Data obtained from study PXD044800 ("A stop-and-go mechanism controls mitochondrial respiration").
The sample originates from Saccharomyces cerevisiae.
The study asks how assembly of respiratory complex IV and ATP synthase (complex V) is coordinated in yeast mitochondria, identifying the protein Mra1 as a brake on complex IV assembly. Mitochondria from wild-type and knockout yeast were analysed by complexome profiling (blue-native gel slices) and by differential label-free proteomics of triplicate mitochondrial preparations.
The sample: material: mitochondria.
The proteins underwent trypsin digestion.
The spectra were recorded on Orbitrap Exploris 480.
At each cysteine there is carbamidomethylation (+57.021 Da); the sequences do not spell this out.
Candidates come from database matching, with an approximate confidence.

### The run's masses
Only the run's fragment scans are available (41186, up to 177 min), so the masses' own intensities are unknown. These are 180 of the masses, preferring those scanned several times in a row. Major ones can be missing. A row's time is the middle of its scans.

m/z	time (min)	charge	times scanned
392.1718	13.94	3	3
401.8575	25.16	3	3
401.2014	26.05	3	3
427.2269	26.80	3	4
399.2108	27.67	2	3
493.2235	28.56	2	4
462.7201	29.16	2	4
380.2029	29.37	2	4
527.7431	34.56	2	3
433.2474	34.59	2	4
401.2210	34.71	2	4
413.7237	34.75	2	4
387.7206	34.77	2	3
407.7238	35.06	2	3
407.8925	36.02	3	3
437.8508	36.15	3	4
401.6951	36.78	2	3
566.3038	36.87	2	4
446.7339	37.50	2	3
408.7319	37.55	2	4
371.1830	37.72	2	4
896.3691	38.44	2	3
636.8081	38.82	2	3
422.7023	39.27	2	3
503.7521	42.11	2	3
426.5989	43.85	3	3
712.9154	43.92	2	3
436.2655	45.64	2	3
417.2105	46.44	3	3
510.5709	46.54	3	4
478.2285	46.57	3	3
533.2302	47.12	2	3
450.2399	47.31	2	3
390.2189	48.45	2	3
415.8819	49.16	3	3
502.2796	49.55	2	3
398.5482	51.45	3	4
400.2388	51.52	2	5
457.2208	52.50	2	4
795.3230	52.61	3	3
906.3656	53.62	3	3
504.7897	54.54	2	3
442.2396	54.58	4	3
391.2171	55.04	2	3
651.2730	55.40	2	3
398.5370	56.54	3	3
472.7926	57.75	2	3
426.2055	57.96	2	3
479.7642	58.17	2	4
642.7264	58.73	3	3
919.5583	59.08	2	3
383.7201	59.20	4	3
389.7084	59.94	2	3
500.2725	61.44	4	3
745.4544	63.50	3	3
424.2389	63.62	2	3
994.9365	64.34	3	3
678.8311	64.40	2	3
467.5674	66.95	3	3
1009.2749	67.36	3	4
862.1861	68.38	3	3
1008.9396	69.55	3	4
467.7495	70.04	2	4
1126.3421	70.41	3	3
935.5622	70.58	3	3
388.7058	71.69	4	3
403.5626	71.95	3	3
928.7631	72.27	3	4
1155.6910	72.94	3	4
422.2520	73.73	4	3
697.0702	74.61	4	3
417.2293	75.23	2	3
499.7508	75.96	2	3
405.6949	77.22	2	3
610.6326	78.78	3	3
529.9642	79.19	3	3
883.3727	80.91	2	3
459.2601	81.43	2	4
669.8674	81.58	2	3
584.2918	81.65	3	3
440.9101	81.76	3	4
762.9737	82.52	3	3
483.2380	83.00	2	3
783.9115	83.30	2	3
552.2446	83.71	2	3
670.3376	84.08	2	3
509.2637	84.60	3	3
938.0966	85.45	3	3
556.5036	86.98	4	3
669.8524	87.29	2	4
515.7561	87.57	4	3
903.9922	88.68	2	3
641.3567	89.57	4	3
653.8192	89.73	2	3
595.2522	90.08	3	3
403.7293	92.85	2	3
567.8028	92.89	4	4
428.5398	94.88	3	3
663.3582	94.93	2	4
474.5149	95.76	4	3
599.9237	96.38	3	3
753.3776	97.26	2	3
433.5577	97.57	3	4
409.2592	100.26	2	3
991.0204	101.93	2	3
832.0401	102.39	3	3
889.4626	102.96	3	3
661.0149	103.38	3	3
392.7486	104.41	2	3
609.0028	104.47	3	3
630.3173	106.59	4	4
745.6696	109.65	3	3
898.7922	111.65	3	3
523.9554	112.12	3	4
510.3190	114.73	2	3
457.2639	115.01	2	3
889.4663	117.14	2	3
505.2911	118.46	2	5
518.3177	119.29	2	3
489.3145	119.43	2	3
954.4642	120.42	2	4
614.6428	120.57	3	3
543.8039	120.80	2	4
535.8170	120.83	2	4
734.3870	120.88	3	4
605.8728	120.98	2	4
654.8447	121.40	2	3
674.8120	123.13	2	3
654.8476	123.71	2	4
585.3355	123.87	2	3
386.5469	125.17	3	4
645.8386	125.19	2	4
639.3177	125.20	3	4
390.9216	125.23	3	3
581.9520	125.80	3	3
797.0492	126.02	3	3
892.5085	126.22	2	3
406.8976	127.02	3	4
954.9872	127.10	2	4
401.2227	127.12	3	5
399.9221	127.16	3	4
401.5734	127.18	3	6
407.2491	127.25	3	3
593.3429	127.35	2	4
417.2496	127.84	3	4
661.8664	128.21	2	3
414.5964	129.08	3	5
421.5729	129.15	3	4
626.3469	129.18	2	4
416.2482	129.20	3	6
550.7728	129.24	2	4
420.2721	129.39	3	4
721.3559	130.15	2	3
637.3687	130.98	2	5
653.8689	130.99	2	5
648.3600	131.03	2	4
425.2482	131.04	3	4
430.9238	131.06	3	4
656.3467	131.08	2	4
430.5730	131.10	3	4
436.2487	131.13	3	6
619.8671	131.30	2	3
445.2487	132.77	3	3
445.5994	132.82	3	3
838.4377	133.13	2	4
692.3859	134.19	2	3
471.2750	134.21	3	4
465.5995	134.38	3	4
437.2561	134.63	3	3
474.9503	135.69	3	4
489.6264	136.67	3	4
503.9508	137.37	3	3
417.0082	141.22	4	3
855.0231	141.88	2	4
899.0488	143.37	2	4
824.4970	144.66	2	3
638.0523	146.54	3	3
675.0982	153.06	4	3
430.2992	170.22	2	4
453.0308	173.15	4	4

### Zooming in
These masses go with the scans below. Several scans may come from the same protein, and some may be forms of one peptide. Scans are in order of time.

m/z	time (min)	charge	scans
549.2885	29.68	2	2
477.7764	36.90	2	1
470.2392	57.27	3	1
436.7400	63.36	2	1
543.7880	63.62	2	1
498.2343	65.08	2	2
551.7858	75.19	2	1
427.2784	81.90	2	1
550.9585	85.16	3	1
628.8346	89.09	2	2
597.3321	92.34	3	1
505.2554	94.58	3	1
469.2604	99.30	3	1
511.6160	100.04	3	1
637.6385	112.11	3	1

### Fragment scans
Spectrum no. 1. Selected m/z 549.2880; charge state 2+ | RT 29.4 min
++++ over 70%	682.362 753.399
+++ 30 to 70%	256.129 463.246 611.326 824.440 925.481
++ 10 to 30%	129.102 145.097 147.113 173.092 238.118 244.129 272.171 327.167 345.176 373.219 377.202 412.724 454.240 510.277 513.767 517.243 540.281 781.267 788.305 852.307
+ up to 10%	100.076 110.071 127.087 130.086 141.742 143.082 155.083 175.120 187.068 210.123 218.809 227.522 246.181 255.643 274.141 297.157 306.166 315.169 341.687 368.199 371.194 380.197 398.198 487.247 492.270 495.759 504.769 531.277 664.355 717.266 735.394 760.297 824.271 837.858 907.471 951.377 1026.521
First choice: ATTAAATHTPR
Certainty: confident, 99%
Protein: Succinate dehydrogenase [ubiquinone] iron-sulfur subunit, mitochondrial (SDH2, P21801)
Peak annotations: 110.071 = imm H | 143.082 = internal AA | 145.097 = a2 | 155.083 = b2-18 | 173.092 = b2 | 175.120 = y1 | 244.129 = internal TAA | 256.129 = b3-18 | 272.171 = y2 | 274.141 = b3 | 297.157 = y5-18^2+ | 306.166 = y5^2+ | 315.169 = internal TAAA | 327.167 = b4-18 | 341.687 = y6^2+ | 345.176 = b4 | 368.199 = y7-18^2+ | 373.219 = y3 | 377.202 = y7^2+ | 398.198 = b5-18 | 412.724 = y8^2+ | 454.240 = y9-18^2+ | 463.246 = y9^2+ | 487.247 = b6 | 492.270 = y4-18 | 504.769 = y10-18^2+ | 510.277 = y4 | 513.767 = y10^2+ | 540.281 = parent-18^2+ | 611.326 = y5 | 664.355 = y6-18 | 682.362 = y6 | 735.394 = y7-18 | 753.399 = y7 | 824.440 = y8 | 907.471 = y9-18 | 925.481 = y9 | 1026.521 = y10

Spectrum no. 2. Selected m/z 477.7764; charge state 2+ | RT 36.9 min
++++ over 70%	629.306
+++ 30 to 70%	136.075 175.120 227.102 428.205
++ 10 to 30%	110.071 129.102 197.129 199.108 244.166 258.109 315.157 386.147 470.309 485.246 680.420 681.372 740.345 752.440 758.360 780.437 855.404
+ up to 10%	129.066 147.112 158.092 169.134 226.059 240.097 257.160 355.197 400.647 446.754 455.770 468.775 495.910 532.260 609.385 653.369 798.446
First choice: (+27.99)-TQARPVVR
Certainty: leaning, 80%
Competing matches: T(+27.99)QARPVVR (doubtful, 5%)
Same sequence; the site is what is uncertain.
Protein: Protoheme IX farnesyltransferase, mitochondrial (COX10, P21592)
Peak annotations (top candidate): 158.092 = y1-17 | 175.120 = y1 | 240.097 = b2-18 | 257.160 = y2-17 | 258.109 = b2 | 468.775 = parent-18^2+ | 470.309 = y4 | 485.246 = b4 | 609.385 = y5-17 | 653.369 = a6 | 680.420 = y6-17 | 681.372 = b6 | 752.440 = a7 | 780.437 = b7

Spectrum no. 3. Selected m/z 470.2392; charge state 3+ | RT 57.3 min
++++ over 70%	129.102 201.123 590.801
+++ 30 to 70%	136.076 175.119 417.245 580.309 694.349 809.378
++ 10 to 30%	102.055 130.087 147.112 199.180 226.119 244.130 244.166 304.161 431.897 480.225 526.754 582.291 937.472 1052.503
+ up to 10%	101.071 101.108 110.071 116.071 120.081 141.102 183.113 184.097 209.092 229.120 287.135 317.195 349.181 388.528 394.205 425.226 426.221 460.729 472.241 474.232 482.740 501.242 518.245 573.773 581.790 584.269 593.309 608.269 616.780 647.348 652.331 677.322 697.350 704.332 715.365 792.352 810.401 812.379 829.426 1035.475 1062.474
First choice: DLKDKDNYLER
Certainty: confident, 99%
Protein: Large ribosomal subunit protein bL32m (MRPL32, P25348)
Peak annotations: 101.108 = imm K | 102.055 = imm E | 136.076 = imm Y | 175.119 = y1 | 201.123 = a2 | 229.120 = b2 | 244.130 = internal KD | 287.135 = y2-17 | 304.161 = y2 | 349.181 = b6-18^2+ | 394.205 = y9^3+ | 417.245 = y3 | 431.897 = y10^3+ | 460.729 = y7-17^2+ | 472.241 = b4 | 518.245 = y8-17^2+ | 526.754 = y8^2+ | 580.309 = y4 | 581.790 = y9-18^2+ | 582.291 = y9-17^2+ | 590.801 = y9^2+ | 647.348 = y10^2+ | 677.322 = y5-17 | 694.349 = y5 | 697.350 = b6-18 | 715.365 = b6 | 792.352 = y6-17 | 809.378 = y6 | 812.379 = b7-17 | 937.472 = y7 | 1035.475 = y8-17 | 1052.503 = y8

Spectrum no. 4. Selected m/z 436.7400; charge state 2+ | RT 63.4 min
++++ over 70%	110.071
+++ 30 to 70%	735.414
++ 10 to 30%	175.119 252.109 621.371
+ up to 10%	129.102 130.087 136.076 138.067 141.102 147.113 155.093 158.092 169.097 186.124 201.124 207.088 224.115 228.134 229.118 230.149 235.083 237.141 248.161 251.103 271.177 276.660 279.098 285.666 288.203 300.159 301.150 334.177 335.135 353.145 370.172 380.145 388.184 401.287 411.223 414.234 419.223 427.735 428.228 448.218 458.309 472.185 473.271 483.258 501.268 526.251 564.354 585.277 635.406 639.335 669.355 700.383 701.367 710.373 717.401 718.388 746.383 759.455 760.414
First choice: HNGYILR
Certainty: confident, 99%
Protein: Intron-encoded RNA maturase bI4 (BI4, P03879) (or a close relative)
Peak annotations: 110.071 = imm H | 136.076 = imm Y | 158.092 = y1-17 | 175.119 = y1 | 224.115 = a2 | 235.083 = b2-17 | 252.109 = b2 | 271.177 = y2-17 | 288.203 = y2 | 334.177 = internal GYI | 335.135 = internal NGY | 401.287 = y3 | 427.735 = parent-18^2+ | 428.228 = parent-17^2+ | 448.218 = internal NGYI | 564.354 = y4 | 585.277 = b5 | 621.371 = y5 | 718.388 = y6-17 | 735.414 = y6

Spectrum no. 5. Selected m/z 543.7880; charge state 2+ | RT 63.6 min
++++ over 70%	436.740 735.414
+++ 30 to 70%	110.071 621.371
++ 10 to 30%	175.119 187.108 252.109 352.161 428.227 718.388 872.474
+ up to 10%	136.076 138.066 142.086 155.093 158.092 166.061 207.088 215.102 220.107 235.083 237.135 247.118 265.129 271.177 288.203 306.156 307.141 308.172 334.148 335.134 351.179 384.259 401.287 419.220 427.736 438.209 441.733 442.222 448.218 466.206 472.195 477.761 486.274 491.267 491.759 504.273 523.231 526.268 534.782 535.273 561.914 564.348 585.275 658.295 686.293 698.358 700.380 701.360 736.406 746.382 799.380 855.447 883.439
Against scan 4, this peptide measures about 214.10 Da heavier. The peaks in common include that scan's y1, y2, y3, y4, y5 and y6. Shifted by that mass: scan 4's b2 to 466.206 (b4 here), b5 to 799.380 (b7 here).
First choice: DVHNGYILR
Certainty: confident, 99%
Protein: Intron-encoded RNA maturase bI4 (BI4, P03879) (or a close relative)
Peak annotations: 110.071 = imm H | 136.076 = imm Y | 158.092 = y1-17 | 175.119 = y1 | 187.108 = a2 | 215.102 = b2 | 237.135 = internal VH | 252.109 = internal HN | 271.177 = y2-17 | 288.203 = y2 | 334.148 = b3-18 | 335.134 = b6-17^2+ | 351.179 = internal VHN | 352.161 = b3 | 384.259 = y3-17 | 401.287 = y3 | 428.227 = y7-17^2+ | 436.740 = y7^2+ | 438.209 = a4 | 448.218 = b8-17^2+ | 466.206 = b4 | 472.195 = internal HNGY | 477.761 = y8-17^2+ | 486.274 = y8^2+ | 523.231 = b5 | 534.782 = parent-18^2+ | 535.273 = parent-17^2+ | 564.348 = y4 | 621.371 = y5 | 658.295 = a6 | 686.293 = b6 | 718.388 = y6-17 | 735.414 = y6 | 799.380 = b7 | 855.447 = y7-17 | 872.474 = y7

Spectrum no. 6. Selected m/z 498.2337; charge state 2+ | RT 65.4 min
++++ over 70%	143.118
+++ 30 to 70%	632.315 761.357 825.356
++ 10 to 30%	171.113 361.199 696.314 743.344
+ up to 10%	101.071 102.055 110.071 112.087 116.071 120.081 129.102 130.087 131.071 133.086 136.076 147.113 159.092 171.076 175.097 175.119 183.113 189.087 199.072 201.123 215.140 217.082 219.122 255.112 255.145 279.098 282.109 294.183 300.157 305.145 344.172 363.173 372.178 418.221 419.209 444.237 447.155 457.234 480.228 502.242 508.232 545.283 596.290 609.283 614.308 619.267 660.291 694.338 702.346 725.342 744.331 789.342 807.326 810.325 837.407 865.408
First choice: GIESTM(+15.99)WR
Certainty: confident, 99%
Protein: Mitochondrial 2-oxodicarboxylate carrier 2 (ODC2, Q99297)
Peak annotations: 102.055 = imm E | 112.087 = imm R-17 | 143.118 = a2 | 159.092 = imm W | 171.076 = internal ST-18 | 171.113 = b2 | 175.119 = y1 | 189.087 = internal ST | 199.072 = internal ES-18 | 217.082 = internal ES | 300.157 = b3 | 305.145 = y4^2+ | 344.172 = y2-17 | 361.199 = y2 | 444.237 = y3-64 | 508.232 = y3 | 545.283 = y4-64 | 609.283 = y4 | 632.315 = y5-64 | 696.314 = y5 | 761.357 = y6-64 | 825.356 = y6

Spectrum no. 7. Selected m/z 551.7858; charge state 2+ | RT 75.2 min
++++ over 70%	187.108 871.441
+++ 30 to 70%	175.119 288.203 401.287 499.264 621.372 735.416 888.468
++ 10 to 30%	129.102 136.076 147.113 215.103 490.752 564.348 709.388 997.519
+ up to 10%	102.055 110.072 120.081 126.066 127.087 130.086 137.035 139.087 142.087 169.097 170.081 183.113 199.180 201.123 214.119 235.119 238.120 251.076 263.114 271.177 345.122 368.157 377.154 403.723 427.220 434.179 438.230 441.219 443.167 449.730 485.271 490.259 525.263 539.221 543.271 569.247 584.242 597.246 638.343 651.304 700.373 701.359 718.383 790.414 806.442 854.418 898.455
Against scan 5, the neutral mass is about 16.00 Da heavier. Recurring here: that scan's b2, y1, y2, y3, y4, y5 and y6. Shifted by that mass: that scan's b3 to 368.157, b5 to 539.221, y7 to 888.468.
First choice: DVH(+15.99)NGYILR
Certainty: fairly confident, 90%
Protein: Intron-encoded RNA maturase bI4 (BI4, P03879) (or a close relative)
Peak annotations: 110.072 = imm H | 136.076 = imm Y | 175.119 = y1 | 187.108 = a2 | 215.103 = b2 | 271.177 = y2-17 | 288.203 = y2 | 368.157 = b3 | 401.287 = y3 | 539.221 = b5 | 543.271 = parent-17^2+ | 564.348 = y4 | 621.372 = y5 | 718.383 = y6-17 | 735.416 = y6 | 871.441 = y7-17 | 888.468 = y7

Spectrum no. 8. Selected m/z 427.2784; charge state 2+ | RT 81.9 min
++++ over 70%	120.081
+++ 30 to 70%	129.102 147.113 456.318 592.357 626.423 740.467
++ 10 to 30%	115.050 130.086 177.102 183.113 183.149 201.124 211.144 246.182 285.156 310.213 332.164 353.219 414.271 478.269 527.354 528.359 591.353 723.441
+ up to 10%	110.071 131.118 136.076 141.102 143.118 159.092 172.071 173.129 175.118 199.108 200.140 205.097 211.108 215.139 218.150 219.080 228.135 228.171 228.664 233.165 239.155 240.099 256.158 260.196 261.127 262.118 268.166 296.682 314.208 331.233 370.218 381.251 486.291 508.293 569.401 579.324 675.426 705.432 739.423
First choice: LNGLPIVK
Certainty: confident, 99%
Protein: Uncharacterized mitochondrial membrane protein FMP10 (FMP10, P40098)
Peak annotations: 129.102 = y1-18 | 130.086 = y1-17 | 147.113 = y1 | 200.140 = a2 | 211.108 = b2-17 | 228.135 = b2 | 228.171 = y2-18 | 228.664 = y4^2+ | 246.182 = y2 | 268.166 = internal GLP | 285.156 = b3 | 310.213 = internal PIV | 381.251 = internal GLPI | 456.318 = y4 | 478.269 = b5-17 | 569.401 = y5 | 591.353 = b6-17 | 626.423 = y6 | 723.441 = y7-17 | 740.467 = y7

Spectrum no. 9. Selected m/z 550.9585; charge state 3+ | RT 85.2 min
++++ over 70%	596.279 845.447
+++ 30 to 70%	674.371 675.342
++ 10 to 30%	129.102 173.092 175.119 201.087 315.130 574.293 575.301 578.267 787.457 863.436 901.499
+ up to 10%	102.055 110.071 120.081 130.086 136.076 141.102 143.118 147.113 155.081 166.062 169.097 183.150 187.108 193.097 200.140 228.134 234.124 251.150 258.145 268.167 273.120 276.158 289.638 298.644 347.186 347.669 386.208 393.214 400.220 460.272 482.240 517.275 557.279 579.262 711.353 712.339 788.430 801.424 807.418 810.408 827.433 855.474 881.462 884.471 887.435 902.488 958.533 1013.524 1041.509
First choice: IHGSSNPLGITGNLDR
Certainty: confident, 99%
Protein: Intron-encoded RNA maturase bI4 (BI4, P03879) (or a close relative)
Peak annotations: 110.071 = imm H | 175.119 = y1 | 200.140 = internal NL-28 | 228.134 = internal NL | 251.150 = b2 | 268.167 = internal PLG | 273.120 = y2-17 | 289.638 = b6-18^2+ | 298.644 = b6^2+ | 386.208 = y3-17 | 482.240 = b5 | 517.275 = y4 | 574.293 = y5 | 578.267 = b6-18 | 596.279 = b6 | 675.342 = y6 | 788.430 = y7 | 827.433 = y8-18 | 845.447 = y8 | 863.436 = b9 | 958.533 = y9

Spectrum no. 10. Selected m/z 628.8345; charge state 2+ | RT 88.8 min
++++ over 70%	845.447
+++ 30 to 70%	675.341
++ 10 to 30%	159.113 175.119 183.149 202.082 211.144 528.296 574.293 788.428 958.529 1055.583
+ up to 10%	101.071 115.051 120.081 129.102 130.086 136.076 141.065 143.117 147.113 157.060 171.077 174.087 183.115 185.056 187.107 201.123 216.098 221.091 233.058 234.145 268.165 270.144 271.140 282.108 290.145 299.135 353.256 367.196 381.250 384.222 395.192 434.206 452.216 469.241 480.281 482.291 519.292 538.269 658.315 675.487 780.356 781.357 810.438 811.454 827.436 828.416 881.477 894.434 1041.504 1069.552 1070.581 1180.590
Compared with scan 9, this peptide measures about 394.20 Da lighter. Shared peaks include that scan's y1, y5, y6, y7, y8 and y9. Moved by the same mass: that scan's b6 to 202.082 (b2 here), b9 to 469.241 (b5 here).
First choice: SNPLGITGNLDR
Certainty: confident, 99%
Protein: Intron-encoded RNA maturase bI4 (BI4, P03879) (or a close relative)
Peak annotations: 174.087 = a2 | 175.119 = y1 | 183.149 = internal PL-28 | 185.056 = b2-17 | 202.082 = b2 | 211.144 = internal PL | 268.165 = internal PLG | 271.140 = a3 | 282.108 = b3-17 | 290.145 = y2 | 299.135 = b3 | 381.250 = internal PLGI | 395.192 = b4-17 | 452.216 = b5-17 | 469.241 = b5 | 519.292 = y10-18^2+ | 528.296 = y10^2+ | 574.293 = y5 | 658.315 = y6-17 | 675.341 = y6 | 788.428 = y7 | 827.436 = y8-18 | 828.416 = y8-17 | 845.447 = y8 | 958.529 = y9 | 1055.583 = y10

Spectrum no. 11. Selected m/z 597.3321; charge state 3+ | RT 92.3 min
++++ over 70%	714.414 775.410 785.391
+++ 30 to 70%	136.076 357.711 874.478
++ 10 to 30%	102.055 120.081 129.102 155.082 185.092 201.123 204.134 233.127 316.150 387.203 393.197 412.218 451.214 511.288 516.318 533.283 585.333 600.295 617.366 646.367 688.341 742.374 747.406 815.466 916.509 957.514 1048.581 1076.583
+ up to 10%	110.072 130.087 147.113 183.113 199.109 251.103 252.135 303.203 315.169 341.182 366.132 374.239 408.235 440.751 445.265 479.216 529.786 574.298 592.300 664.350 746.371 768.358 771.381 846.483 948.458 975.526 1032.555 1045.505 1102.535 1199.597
First choice: TRFQLEVTTPTAAAVGK
Certainty: confident, 99%
Protein: Mitochondrial 2-oxodicarboxylate carrier 2 (ODC2, Q99297)
Peak annotations: 102.055 = imm E | 120.081 = imm F | 129.102 = y1-18 | 130.087 = y1-17 | 147.113 = y1 | 183.113 = internal VT-18 | 199.109 = internal TP | 201.123 = internal VT | 204.134 = y2 | 303.203 = y3 | 341.182 = internal PTAA | 357.711 = y8^2+ | 374.239 = y4 | 408.235 = y9^2+ | 412.218 = internal PTAAA | 511.288 = internal PTAAAV | 516.318 = y6 | 529.786 = b9-18^2+ | 533.283 = b4 | 617.366 = y7 | 646.367 = b5 | 664.350 = b12-18^2+ | 714.414 = y8 | 775.410 = b6 | 815.466 = y9 | 846.483 = a7 | 874.478 = b7 | 916.509 = y10 | 957.514 = b8-18 | 975.526 = b8 | 1048.581 = a9 | 1076.583 = b9

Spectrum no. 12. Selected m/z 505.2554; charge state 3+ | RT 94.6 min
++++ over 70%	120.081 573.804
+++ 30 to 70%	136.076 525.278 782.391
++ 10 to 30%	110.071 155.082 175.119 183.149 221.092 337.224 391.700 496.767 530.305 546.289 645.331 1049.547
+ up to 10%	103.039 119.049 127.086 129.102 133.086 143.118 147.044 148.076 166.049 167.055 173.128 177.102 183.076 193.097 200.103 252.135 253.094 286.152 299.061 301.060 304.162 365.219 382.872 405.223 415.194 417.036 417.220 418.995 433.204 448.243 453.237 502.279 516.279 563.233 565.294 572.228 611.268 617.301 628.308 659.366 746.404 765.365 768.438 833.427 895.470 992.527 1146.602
First choice: YGFPGPIHDLQNR
Certainty: confident, 99%
Protein: Mitochondrial nuclease (NUC1, P08466)
Peak annotations: 110.071 = imm H | 120.081 = imm F | 127.086 = internal PG-28 | 136.076 = imm Y | 155.082 = internal PG | 175.119 = y1 | 193.097 = a2 | 221.092 = b2 | 252.135 = internal PGP | 253.094 = internal HD | 365.219 = internal PGPI | 382.872 = y10^3+ | 391.700 = y6^2+ | 405.223 = internal GPIH | 417.220 = y3 | 448.243 = y7^2+ | 496.767 = y8^2+ | 502.279 = internal PGPIH | 525.278 = y9^2+ | 530.305 = y4 | 565.294 = y10-17^2+ | 573.804 = y10^2+ | 617.301 = internal PGPIHD | 628.308 = y5-17 | 645.331 = y5 | 765.365 = y6-17 | 782.391 = y6 | 895.470 = y7 | 992.527 = y8 | 1049.547 = y9 | 1146.602 = y10

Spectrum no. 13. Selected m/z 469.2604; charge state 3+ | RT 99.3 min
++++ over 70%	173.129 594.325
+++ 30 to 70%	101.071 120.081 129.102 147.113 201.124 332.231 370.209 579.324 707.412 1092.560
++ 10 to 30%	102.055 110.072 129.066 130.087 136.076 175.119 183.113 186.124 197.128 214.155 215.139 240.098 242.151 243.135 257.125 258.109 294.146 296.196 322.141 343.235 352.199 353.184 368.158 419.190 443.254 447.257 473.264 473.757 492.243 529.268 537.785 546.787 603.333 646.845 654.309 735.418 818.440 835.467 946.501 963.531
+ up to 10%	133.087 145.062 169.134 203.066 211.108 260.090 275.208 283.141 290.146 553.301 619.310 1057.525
First choice: LSLEQQLFDGKK
Certainty: confident, 99%
Protein: Cardiolipin-specific deacylase 1, mitochondrial (CLD1, P53264)
Peak annotations: 101.071 = imm Q | 102.055 = imm E | 120.081 = imm F | 129.102 = y1-18 | 130.087 = y1-17 | 147.113 = y1 | 173.129 = a2 | 183.113 = b2-18 | 186.124 = internal GK | 201.124 = b2 | 214.155 = internal QL-28 | 215.139 = internal LE-28 | 240.098 = internal EQ-18 | 242.151 = internal QL | 243.135 = internal LE | 257.125 = internal QQ | 258.109 = internal EQ | 275.208 = y2 | 296.196 = b3-18 | 332.231 = y3 | 370.209 = internal QQL | 443.254 = b4 | 447.257 = y4 | 473.264 = y8-18^2+ | 473.757 = y8-17^2+ | 537.785 = y9-18^2+ | 546.787 = y9^2+ | 553.301 = b5-18 | 594.325 = y5 | 603.333 = y10^2+ | 646.845 = y11^2+ | 707.412 = y6 | 818.440 = y7-17 | 835.467 = y7 | 946.501 = y8-17 | 963.531 = y8 | 1057.525 = b9-17 | 1092.560 = y9

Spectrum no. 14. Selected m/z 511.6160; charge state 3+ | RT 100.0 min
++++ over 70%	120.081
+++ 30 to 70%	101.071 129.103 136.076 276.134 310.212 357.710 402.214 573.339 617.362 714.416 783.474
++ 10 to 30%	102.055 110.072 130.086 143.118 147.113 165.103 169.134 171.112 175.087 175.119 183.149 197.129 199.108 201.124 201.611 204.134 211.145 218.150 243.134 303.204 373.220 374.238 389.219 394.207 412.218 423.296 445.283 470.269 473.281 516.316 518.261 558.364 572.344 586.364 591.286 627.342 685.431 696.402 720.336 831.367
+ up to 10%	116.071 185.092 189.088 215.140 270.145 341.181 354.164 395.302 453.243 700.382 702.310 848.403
Against scan 11, the neutral mass is about 257.15 Da lighter. The peaks in common include that scan's y1, y2, y3, y4, y6, y7, y8 and y8^2+. Shifted by that mass: scan 11's b4 to 276.134 (b2 here), b5 to 389.219 (b3 here), b6 to 518.261 (b4 here).
First choice: FQLEVTTPTAAAVGK
Certainty: confident, 99%
Protein: Mitochondrial 2-oxodicarboxylate carrier 2 (ODC2, Q99297)
Peak annotations: 101.071 = imm Q | 102.055 = imm E | 120.081 = imm F | 129.103 = y1-18 | 130.086 = y1-17 | 147.113 = y1 | 204.134 = y2 | 270.145 = internal PTA | 276.134 = b2 | 303.204 = y3 | 341.181 = internal PTAA | 357.710 = y8^2+ | 374.238 = y4 | 389.219 = b3 | 412.218 = internal PTAAA | 445.283 = y5 | 516.316 = y6 | 518.261 = b4 | 617.362 = y7 | 696.402 = y8-18 | 714.416 = y8

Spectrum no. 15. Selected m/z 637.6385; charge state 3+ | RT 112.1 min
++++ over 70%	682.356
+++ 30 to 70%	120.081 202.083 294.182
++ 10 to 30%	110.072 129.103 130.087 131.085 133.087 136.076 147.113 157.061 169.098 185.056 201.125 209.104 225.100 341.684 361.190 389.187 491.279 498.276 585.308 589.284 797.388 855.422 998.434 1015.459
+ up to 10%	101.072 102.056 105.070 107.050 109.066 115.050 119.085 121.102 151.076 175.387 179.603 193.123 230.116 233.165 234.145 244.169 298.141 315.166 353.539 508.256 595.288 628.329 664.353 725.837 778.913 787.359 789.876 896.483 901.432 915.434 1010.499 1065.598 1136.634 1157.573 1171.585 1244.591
First choice: SNIQSHSFNVDPSGFFK
Certainty: confident, 99%
Protein: Mitochondrial nuclease (NUC1, P08466)
Peak annotations: 101.072 = imm Q | 110.072 = imm H | 120.081 = imm F | 129.103 = y1-18 | 130.087 = y1-17 | 147.113 = y1 | 185.056 = b2-17 | 202.083 = b2 | 225.100 = internal SH | 294.182 = y2 | 298.141 = b3-17 | 315.166 = b3 | 341.684 = y6^2+ | 361.190 = internal FNV | 498.276 = y4 | 585.308 = y5 | 664.353 = y6-18 | 682.356 = y6 | 725.837 = y13-18^2+ | 789.876 = y14-18^2+ | 797.388 = y7 | 855.422 = y15^2+ | 901.432 = b8 | 998.434 = b9-17 | 1010.499 = y9 | 1015.459 = b9 | 1157.573 = y10 | 1244.591 = y11

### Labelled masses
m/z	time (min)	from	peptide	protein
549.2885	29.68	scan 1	ATTAAATHTPR	SDH2
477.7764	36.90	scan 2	(+27.99)-TQARPVVR (site uncertain)	COX10
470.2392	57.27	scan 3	DLKDKDNYLER	MRPL32
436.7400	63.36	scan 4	HNGYILR	BI4 (or a close relative)
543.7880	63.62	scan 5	DVHNGYILR	BI4 (or a close relative)
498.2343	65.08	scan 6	GIESTM(+15.99)WR	ODC2
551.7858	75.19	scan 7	DVH(+15.99)NGYILR	BI4 (or a close relative)
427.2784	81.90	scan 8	LNGLPIVK	FMP10
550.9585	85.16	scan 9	IHGSSNPLGITGNLDR	BI4 (or a close relative)
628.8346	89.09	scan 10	SNPLGITGNLDR	BI4 (or a close relative)
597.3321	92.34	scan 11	TRFQLEVTTPTAAAVGK	ODC2
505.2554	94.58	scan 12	YGFPGPIHDLQNR	NUC1
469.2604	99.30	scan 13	LSLEQQLFDGKK	CLD1
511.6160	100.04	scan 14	FQLEVTTPTAAAVGK	ODC2
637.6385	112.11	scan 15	SNIQSHSFNVDPSGFFK	NUC1

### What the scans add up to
- Scans 4, 5, 7, 9 and 10: 4 peptides of Intron-encoded RNA maturase bI4 (BI4, P03879). These scans cover residues 71-79 and 203-218 of its 638 residues. Each could also come from a close relative.
- Scans 6, 11 and 14: 3 peptides of Mitochondrial 2-oxodicarboxylate carrier 2 (ODC2, Q99297). These scans cover residues 38-54 and 175-182 of its 307 residues.
- Scans 12 and 15: 2 peptides of Mitochondrial nuclease (NUC1, P08466). These scans cover residues 45-74 of its 329 residues.